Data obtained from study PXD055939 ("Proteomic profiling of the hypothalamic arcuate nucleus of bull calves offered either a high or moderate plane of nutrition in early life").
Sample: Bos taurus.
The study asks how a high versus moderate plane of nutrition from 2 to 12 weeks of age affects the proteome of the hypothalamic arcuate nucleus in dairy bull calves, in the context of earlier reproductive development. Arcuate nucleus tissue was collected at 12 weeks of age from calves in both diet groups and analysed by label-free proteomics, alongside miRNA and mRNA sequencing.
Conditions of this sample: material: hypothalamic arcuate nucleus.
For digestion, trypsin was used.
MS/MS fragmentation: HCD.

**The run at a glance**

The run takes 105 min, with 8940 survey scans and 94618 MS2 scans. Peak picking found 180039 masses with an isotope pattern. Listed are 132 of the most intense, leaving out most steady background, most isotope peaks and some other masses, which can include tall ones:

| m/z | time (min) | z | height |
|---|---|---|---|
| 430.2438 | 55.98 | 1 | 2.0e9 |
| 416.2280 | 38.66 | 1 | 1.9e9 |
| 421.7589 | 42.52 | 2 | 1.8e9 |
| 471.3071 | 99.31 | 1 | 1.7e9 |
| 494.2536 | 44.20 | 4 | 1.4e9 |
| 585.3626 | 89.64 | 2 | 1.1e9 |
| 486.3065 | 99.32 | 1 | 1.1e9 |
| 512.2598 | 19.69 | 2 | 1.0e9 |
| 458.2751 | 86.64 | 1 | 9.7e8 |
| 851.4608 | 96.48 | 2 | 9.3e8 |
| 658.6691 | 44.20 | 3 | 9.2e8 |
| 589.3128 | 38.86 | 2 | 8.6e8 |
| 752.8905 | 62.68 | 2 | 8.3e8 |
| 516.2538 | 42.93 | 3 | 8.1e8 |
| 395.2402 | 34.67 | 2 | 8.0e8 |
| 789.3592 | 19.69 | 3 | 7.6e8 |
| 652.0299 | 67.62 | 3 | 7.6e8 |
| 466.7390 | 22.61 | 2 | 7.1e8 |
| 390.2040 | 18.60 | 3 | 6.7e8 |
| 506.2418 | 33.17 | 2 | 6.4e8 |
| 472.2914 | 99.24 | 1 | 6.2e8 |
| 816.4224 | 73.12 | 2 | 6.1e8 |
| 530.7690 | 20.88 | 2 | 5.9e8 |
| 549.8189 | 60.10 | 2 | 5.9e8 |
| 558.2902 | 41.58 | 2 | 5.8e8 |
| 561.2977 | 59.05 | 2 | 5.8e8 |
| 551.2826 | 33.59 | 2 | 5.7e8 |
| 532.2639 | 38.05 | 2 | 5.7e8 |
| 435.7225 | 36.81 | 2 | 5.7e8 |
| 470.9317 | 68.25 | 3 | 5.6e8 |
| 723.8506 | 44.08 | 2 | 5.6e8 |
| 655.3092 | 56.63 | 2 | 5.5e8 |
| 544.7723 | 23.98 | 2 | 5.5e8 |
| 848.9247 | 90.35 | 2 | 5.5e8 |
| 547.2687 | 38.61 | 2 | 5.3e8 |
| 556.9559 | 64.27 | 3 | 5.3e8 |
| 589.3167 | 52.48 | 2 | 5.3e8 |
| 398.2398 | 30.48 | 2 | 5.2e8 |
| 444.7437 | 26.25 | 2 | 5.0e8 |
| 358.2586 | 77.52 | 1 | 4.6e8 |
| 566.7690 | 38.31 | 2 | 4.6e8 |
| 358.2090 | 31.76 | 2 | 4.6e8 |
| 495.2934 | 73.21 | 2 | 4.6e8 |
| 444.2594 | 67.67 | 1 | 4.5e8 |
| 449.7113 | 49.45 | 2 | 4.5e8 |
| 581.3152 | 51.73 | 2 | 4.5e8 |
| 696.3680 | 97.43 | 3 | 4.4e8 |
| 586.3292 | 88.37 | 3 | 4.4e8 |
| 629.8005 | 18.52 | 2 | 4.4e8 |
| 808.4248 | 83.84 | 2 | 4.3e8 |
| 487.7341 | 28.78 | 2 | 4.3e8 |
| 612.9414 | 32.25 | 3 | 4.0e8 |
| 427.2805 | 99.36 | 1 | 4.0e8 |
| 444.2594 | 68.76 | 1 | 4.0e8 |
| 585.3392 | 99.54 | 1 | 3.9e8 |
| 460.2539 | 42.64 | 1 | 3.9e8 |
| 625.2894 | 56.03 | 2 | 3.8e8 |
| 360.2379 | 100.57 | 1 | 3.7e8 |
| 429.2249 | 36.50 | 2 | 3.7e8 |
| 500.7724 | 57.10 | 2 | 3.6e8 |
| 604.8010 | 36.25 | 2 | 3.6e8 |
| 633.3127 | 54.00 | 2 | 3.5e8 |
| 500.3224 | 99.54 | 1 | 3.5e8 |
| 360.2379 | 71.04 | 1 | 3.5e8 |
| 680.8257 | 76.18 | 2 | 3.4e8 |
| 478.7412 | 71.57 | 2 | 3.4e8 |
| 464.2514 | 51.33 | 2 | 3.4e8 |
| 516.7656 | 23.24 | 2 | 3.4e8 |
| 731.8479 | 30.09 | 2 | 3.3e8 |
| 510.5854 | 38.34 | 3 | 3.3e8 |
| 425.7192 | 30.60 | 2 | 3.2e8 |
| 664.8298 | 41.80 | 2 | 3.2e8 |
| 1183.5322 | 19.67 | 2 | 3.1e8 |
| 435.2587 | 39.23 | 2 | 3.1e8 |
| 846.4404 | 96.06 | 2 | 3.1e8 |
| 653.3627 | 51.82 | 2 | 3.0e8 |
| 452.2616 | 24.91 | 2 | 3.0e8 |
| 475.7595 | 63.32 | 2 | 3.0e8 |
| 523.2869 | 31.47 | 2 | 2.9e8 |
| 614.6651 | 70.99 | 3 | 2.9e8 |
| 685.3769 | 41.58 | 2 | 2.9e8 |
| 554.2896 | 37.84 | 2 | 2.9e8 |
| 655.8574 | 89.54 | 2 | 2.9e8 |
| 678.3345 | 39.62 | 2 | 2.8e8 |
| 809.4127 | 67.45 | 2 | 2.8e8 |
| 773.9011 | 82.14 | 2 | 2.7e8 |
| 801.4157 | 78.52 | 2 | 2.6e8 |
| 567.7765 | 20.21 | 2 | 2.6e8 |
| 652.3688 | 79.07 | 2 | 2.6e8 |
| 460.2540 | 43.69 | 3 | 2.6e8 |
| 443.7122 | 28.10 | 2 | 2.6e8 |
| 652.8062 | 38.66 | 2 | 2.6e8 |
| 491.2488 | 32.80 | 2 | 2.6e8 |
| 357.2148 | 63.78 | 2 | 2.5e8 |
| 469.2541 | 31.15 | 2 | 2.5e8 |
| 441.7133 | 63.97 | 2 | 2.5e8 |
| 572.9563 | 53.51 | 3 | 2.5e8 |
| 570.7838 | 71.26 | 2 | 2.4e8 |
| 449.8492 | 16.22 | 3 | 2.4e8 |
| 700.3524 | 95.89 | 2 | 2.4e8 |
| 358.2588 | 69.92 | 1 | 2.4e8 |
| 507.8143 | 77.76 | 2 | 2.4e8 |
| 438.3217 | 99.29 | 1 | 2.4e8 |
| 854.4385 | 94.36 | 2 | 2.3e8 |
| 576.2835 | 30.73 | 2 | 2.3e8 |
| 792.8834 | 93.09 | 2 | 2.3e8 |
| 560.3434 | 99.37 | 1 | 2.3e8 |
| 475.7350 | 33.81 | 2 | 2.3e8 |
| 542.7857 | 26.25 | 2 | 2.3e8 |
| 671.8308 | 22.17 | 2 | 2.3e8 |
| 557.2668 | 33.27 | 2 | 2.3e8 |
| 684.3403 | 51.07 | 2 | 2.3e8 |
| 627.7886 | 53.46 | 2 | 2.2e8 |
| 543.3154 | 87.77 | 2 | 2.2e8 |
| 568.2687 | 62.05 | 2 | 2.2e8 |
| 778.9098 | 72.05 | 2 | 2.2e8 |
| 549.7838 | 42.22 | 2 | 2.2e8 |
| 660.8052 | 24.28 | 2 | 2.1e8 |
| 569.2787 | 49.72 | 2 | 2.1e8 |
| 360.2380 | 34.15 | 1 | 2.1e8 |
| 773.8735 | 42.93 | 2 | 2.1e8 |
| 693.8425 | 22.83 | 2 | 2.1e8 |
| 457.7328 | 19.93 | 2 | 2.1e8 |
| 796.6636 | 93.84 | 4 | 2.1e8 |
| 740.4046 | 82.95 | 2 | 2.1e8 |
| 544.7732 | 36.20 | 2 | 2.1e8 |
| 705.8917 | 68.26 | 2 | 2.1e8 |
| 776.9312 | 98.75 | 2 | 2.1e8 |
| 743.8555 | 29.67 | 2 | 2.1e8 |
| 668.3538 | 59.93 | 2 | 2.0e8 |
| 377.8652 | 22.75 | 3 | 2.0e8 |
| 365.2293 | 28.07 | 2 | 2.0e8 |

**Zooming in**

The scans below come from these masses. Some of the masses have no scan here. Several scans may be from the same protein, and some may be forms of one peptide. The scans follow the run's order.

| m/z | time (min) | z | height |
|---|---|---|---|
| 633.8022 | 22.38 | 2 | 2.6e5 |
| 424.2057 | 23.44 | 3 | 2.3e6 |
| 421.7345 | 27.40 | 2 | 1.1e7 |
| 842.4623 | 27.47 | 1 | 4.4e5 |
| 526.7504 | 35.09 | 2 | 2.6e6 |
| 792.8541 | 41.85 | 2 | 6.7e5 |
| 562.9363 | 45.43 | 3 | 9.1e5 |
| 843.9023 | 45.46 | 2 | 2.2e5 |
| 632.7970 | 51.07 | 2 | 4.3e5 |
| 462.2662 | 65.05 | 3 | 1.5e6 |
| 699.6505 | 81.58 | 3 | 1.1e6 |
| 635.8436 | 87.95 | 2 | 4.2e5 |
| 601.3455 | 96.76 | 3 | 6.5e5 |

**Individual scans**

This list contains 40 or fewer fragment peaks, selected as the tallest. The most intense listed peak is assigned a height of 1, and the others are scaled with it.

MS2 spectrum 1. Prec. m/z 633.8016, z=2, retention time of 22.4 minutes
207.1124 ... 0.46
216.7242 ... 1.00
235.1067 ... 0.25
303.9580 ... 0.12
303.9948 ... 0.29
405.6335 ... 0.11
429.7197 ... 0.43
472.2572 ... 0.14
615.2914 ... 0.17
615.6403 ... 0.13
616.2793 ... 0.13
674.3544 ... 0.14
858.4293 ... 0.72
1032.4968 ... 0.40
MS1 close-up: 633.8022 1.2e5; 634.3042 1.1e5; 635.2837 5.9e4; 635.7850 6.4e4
Putative peptide: AYSSPSTTPEAR - very likely
From: Protein Smaug homolog 1 (SAMD4A, F1MNI0)
Interpreted peaks: a2 at 207.1124, b2 at 235.1067, y8(2+) at 429.7197, y4 at 472.2572, y6 at 674.3544, y8 at 858.4293, y10 at 1032.4968

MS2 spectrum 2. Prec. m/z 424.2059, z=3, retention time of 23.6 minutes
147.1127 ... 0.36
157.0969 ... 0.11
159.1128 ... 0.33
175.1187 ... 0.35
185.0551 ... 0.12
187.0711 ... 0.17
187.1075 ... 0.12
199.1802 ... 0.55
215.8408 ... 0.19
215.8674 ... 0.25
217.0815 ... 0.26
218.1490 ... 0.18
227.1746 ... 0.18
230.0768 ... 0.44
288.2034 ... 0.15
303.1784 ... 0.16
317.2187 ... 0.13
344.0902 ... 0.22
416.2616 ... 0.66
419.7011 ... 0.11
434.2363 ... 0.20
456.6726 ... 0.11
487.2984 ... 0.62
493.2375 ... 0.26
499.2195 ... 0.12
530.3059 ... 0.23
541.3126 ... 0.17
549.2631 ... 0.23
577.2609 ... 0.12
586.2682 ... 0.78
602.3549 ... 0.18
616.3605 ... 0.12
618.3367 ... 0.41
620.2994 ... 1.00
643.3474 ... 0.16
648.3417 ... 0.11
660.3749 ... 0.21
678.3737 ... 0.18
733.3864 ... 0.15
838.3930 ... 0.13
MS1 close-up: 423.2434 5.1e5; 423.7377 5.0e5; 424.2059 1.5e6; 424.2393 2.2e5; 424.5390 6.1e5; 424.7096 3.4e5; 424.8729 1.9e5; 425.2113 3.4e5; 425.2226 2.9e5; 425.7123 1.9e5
Putative peptide: VGEFC(+57.02)HSHGIK - near certain
From: Ubiquitin-like modifier-activating enzyme 1 (UBA1, A3KMV5)
Interpreted peaks: y1 at 147.1127, b2 at 157.0969, y3(2+) at 159.1128, y3 at 317.2187, y7(2+) at 419.7011, y8(2+) at 493.2375, y5 at 541.3126, y10-18(2+) at 577.2609, y10(2+) at 586.2682, y6 at 678.3737, y7 at 838.3930

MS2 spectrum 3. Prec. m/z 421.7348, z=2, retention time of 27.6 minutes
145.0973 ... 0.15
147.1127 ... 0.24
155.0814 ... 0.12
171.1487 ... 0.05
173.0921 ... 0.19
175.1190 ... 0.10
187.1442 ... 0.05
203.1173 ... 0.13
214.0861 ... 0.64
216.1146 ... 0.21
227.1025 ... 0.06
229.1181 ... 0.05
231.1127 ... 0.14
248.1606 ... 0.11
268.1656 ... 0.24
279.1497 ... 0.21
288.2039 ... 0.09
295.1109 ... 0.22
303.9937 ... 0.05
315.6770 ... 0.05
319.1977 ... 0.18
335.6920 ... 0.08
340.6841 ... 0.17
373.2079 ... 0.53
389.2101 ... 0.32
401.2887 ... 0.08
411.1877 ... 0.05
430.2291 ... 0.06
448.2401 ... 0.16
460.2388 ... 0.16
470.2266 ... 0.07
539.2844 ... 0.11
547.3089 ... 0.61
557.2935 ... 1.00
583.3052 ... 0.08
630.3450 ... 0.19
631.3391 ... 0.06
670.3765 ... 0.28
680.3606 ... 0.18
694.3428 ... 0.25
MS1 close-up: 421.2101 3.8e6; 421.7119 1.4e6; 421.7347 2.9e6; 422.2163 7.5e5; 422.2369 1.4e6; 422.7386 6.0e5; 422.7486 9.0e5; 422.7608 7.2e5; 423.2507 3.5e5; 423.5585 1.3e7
Putative peptide: ATLPSPEK - near certain
From: Ubiquitin-like modifier-activating enzyme 1 (UBA1, A3KMV5)
Interpreted peaks: a2 at 145.0973, y1 at 147.1127, b2-18 at 155.0814, b2 at 173.0921, PE internal at 227.1025, b3-18 at 268.1656, y5(2+) at 279.1497, y6(2+) at 335.6920, y3 at 373.2079, PSPE internal at 411.1877, y4 at 460.2388, y5-18 at 539.2844, y5 at 557.2935, y6 at 670.3765
Likely interfering peptide: FM(+15.99)VEATK (2+), giving y2 at 248.1606, b2 at 295.1109, y3 at 319.1977, y4 at 448.2401, y5 at 547.3089, y6 at 694.3428

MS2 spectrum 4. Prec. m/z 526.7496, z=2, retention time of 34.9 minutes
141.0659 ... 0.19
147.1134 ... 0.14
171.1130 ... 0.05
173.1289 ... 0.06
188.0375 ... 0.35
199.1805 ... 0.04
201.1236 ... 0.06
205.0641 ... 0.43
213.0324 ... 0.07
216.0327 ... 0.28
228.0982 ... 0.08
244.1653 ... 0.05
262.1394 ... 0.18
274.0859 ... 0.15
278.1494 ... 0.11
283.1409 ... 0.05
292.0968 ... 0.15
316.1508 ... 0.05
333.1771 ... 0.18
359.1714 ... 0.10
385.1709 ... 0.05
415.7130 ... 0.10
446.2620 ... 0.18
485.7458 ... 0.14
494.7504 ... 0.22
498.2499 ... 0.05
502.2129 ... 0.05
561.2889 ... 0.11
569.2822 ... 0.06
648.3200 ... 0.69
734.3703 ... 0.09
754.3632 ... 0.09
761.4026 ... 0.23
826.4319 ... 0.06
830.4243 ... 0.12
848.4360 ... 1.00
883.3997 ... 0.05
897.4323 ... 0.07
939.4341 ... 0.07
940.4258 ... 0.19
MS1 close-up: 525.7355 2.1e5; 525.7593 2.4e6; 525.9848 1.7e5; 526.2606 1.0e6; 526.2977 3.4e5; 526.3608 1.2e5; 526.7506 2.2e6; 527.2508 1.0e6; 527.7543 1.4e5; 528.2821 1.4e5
Putative peptide: GM(+15.99)SISDLADK - near certain
From: MICOS complex subunit MIC60 (IMMT, A0A3Q1MFE4)
Interpreted peaks: b2-64 at 141.0659, y1 at 147.1134, SI-28 internal at 173.1289, SI internal at 201.1236, b2 at 205.0641, b3-64 at 228.0982, y2 at 262.1394, b3-18 at 274.0859, b3 at 292.0968, y3-17 at 316.1508, y3 at 333.1771, y8-18(2+) at 415.7130, y4 at 446.2620, prec-64(2+) at 494.7504, y5 at 561.2889, y6 at 648.3200, y7 at 761.4026, y8-18 at 830.4243, y8 at 848.4360

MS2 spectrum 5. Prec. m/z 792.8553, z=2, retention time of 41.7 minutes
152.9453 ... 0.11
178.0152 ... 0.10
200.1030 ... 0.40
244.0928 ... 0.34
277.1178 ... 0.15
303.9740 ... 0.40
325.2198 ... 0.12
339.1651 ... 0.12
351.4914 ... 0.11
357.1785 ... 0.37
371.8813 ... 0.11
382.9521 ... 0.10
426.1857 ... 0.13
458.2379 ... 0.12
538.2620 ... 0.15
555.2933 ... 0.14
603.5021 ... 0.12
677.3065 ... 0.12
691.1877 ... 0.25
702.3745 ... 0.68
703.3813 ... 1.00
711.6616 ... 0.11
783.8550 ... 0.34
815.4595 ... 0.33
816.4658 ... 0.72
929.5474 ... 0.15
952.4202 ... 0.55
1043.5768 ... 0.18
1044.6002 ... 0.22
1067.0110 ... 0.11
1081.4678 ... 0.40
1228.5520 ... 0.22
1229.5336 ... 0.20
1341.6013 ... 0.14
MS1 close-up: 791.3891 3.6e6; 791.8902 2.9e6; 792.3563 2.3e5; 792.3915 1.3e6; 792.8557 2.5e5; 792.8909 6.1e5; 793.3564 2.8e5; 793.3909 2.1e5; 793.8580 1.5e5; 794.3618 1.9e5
Putative peptide: QDLFESSTANTEDK - very likely
From: Protein phosphatase 6 regulatory subunit 3 (PPP6R3, A0A3Q1MMR9)
Interpreted peaks: b2 at 244.0928, b3-18 at 339.1651, b3 at 357.1785, y6 at 677.3065, prec-18(2+) at 783.8550, y9 at 952.4202, y10 at 1081.4678, y11 at 1228.5520, y12 at 1341.6013

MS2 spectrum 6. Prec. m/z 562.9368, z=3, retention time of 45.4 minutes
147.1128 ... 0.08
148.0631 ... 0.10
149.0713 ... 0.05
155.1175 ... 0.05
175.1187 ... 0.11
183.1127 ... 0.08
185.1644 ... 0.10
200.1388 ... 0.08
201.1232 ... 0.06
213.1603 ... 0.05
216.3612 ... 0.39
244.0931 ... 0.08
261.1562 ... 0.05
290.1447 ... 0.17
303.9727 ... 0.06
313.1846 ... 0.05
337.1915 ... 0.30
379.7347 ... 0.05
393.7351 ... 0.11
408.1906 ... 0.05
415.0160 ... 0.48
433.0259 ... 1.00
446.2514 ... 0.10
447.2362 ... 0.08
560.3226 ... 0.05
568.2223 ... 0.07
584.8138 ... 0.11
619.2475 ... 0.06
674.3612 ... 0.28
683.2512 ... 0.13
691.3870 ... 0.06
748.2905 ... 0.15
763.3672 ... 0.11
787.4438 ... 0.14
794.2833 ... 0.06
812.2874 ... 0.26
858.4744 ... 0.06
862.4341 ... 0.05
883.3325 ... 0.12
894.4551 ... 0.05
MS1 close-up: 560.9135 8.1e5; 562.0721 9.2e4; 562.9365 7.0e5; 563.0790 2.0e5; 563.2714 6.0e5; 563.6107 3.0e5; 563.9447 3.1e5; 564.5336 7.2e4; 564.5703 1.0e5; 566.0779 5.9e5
Putative peptide: QVVHLNLAEDC(+57.02)M(+15.99)NK - near certain
From: Syntaxin-binding protein 3 (STXBP3, A3KMZ0)
Interpreted peaks: y1 at 147.1128, a2 at 200.1388, y2 at 261.1562, b6-18(2+) at 337.1915, b7-18(2+) at 393.7351, y3 at 408.1906, b4-18 at 446.2514, b4-17 at 447.2362, b5-17 at 560.3226, y4 at 568.2223, y5-64 at 619.2475, b6-17 at 674.3612, y5 at 683.2512, b6 at 691.3870, y6-64 at 748.2905, b7-17 at 787.4438, y6-18 at 794.2833, y6 at 812.2874, b8-17 at 858.4744, y7 at 883.3325

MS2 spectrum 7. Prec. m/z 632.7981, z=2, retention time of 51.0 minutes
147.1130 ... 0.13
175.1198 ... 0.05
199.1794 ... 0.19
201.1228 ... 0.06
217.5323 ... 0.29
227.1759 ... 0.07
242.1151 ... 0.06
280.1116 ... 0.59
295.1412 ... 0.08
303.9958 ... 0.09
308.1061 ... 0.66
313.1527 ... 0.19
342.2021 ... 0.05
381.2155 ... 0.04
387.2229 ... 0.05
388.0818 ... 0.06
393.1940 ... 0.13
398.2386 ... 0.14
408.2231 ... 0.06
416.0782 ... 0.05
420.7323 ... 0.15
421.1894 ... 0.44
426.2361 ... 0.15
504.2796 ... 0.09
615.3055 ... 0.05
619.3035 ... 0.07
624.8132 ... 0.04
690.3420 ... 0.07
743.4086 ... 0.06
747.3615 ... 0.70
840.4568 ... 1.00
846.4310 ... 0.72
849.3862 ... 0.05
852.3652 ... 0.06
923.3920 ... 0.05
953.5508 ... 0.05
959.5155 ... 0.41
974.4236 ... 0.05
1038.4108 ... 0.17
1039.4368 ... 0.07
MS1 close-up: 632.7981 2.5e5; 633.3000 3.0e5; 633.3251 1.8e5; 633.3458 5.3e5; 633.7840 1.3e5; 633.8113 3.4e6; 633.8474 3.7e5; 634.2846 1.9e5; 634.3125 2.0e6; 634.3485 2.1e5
Putative peptide: ILDAWEM(+15.99)NEK - very likely
From: Protein phosphatase 6 regulatory subunit 3 (PPP6R3, A0A3Q1MMR9)
Interpreted peaks: y1 at 147.1130, a2 at 199.1794, b2 at 227.1759, b3 at 342.2021, y6 at 852.3652, y7 at 923.3920, y8-64 at 974.4236, y8 at 1038.4108

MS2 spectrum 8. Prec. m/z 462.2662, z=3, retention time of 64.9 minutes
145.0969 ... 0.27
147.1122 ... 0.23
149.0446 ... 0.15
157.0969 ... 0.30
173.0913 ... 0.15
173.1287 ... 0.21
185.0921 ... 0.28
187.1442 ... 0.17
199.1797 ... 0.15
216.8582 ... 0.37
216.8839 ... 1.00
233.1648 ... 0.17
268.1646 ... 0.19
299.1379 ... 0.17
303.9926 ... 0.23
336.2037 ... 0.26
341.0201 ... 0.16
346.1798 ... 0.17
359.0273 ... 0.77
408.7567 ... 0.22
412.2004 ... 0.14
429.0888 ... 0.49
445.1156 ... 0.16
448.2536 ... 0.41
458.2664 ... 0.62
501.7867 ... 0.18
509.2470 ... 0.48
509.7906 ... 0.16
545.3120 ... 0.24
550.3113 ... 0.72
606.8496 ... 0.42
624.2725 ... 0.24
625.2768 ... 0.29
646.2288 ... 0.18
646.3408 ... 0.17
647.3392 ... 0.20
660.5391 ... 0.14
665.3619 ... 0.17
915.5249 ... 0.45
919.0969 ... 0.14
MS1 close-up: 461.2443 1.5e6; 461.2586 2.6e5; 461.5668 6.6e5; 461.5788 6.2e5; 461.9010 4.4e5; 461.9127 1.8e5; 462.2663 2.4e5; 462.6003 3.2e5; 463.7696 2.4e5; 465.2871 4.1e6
Against scan 3, the neutral mass is about 542.32 Da heavier. Shared peaks include that scan's b2 and y1. Shifted by that mass, divided by the ion's charge: that scan's y3 to 915.5249 (y8 here), y5(2+) to 550.3113 (y10(2+) here), y6(2+) to 606.8496 (y11(2+) here).
Putative peptide: ATLPSPEKLPGFK - near certain
From: Ubiquitin-like modifier-activating enzyme 1 (UBA1, A3KMV5)
Interpreted peaks: a2 at 145.0969, y1 at 147.1122, b2 at 173.0913, b3-18 at 268.1646, y4 at 448.2536, y8(2+) at 458.2664, y9(2+) at 501.7867, y10(2+) at 550.3113, y11(2+) at 606.8496, y8 at 915.5249

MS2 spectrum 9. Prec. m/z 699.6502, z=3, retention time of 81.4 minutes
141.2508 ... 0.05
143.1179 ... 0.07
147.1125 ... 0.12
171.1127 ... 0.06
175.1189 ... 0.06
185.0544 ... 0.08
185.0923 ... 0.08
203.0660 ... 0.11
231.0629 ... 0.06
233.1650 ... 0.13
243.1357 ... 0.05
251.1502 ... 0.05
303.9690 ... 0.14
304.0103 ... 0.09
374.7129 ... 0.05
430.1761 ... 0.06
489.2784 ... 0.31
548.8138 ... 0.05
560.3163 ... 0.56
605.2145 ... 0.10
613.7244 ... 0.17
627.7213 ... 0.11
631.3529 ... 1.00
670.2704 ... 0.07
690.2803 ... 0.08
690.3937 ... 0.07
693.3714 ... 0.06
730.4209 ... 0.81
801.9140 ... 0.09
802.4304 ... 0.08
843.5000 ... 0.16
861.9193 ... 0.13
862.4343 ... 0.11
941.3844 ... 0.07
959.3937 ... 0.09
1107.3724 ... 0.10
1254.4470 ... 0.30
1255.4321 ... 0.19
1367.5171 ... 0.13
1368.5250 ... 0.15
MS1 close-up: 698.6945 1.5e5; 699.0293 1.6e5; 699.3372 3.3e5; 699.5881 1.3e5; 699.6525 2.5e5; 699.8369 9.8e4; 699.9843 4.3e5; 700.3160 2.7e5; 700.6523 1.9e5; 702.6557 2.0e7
Putative peptide: DDDTNFHM(+15.99)DFIVAASNLR - very likely
From: Ubiquitin-like modifier-activating enzyme 1 (UBA1, A3KMV5)
Interpreted peaks: VA-28 internal at 143.1179, VA internal at 171.1127, y1 at 175.1189, a2 at 203.0660, b2 at 231.0629, y4 at 489.2784, y5 at 560.3163, b10(2+) at 627.7213, y6 at 631.3529, y7 at 730.4209, y8 at 843.5000, b9 at 1107.3724, b10 at 1254.4470, b11 at 1367.5171, b11 M+1 at 1368.5250

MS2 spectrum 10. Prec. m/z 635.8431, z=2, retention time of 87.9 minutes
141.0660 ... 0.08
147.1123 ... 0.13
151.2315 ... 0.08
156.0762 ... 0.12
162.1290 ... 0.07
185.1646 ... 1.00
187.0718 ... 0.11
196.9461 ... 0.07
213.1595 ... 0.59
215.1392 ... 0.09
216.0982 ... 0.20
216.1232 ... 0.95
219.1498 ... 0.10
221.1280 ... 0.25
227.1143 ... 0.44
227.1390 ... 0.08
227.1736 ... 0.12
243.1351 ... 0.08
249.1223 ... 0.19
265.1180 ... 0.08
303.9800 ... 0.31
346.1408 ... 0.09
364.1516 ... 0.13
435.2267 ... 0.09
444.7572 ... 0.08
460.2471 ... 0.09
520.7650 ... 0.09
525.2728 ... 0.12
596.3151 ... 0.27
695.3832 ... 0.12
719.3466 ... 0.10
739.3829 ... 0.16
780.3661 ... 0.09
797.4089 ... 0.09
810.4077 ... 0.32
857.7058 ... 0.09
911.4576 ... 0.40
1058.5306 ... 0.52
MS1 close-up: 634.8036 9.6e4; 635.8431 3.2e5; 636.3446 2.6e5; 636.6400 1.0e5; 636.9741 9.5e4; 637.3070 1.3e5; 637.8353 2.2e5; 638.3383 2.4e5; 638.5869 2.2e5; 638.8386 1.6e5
Putative peptide: LVFTDVANAIHA - near certain
From: C22H3ORF18 protein (C22H3orf18, A6QLJ9)
Interpreted peaks: a2 at 185.1646, b2 at 213.1595, FT-28 internal at 221.1280, y2 at 227.1143, FT internal at 249.1223, FTD-18 internal at 346.1408, FTD internal at 364.1516, y10-18(2+) at 520.7650, y5 at 525.2728, y6 at 596.3151, y7 at 695.3832, y8 at 810.4077, y9 at 911.4576, y10 at 1058.5306

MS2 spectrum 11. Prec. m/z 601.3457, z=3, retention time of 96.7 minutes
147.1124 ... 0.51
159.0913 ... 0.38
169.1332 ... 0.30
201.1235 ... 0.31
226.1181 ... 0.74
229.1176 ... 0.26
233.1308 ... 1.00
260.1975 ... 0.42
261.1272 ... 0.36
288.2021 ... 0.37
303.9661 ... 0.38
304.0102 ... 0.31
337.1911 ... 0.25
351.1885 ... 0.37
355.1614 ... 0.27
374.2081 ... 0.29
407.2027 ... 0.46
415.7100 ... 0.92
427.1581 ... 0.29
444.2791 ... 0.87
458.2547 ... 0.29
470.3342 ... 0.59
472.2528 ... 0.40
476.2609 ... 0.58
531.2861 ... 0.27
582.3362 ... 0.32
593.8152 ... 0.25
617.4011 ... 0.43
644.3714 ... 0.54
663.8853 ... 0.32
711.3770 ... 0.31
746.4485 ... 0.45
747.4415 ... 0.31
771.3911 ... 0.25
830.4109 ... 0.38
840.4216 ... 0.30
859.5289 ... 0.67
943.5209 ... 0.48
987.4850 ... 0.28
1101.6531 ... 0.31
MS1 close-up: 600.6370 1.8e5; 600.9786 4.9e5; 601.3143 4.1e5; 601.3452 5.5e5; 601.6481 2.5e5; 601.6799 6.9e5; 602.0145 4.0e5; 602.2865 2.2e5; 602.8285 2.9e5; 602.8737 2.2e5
Putative peptide: PQIHPQEIIEFPILK - near certain
From: ERI1 exoribonuclease 3 (ERI3, A6QLH5)
Interpreted peaks: y1 at 147.1124, b2 at 226.1181, y2 at 260.1975, b6(2+) at 351.1885, PQE internal at 355.1614, b7(2+) at 415.7100, b4-18 at 458.2547, y4 at 470.3342, b8(2+) at 472.2528, b4 at 476.2609, y5 at 617.4011, y11(2+) at 663.8853, y6 at 746.4485, b7 at 830.4109, y7 at 859.5289, y9 at 1101.6531

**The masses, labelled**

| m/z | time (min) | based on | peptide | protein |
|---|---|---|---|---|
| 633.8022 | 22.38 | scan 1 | AYSSPSTTPEAR | SAMD4A |
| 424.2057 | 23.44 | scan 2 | VGEFC(+57.02)HSHGIK | UBA1 |
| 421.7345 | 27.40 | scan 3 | ATLPSPEK | UBA1 |
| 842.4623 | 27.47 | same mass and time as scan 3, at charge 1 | ATLPSPEK | UBA1 |
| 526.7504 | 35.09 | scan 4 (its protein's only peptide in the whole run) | GM(+15.99)SISDLADK | IMMT (rests on one peptide) |
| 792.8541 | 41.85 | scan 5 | QDLFESSTANTEDK | PPP6R3 |
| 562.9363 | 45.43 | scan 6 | QVVHLNLAEDC(+57.02)M(+15.99)NK | STXBP3 |
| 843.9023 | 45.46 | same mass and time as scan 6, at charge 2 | QVVHLNLAEDC(+57.02)M(+15.99)NK | STXBP3 |
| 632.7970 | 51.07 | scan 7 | ILDAWEM(+15.99)NEK | PPP6R3 |
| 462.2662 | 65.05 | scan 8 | ATLPSPEKLPGFK | UBA1 |
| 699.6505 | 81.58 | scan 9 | DDDTNFHM(+15.99)DFIVAASNLR | UBA1 |
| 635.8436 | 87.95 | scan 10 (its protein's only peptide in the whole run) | LVFTDVANAIHA | C22H3orf18 (rests on one peptide) |
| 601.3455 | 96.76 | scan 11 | PQIHPQEIIEFPILK | ERI3 |

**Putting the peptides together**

- Scans 2, 3, 8 and 9: 4 peptides of Ubiquitin-like modifier-activating enzyme 1 (UBA1, A3KMV5). These scans cover residues 175-185, 831-843 and 852-869 of its 1058 residues.
- Scans 5 and 7: 2 peptides of Protein phosphatase 6 regulatory subunit 3 (PPP6R3, A0A3Q1MMR9). These scans cover residues 437-446 and 659-672 of its 879 residues.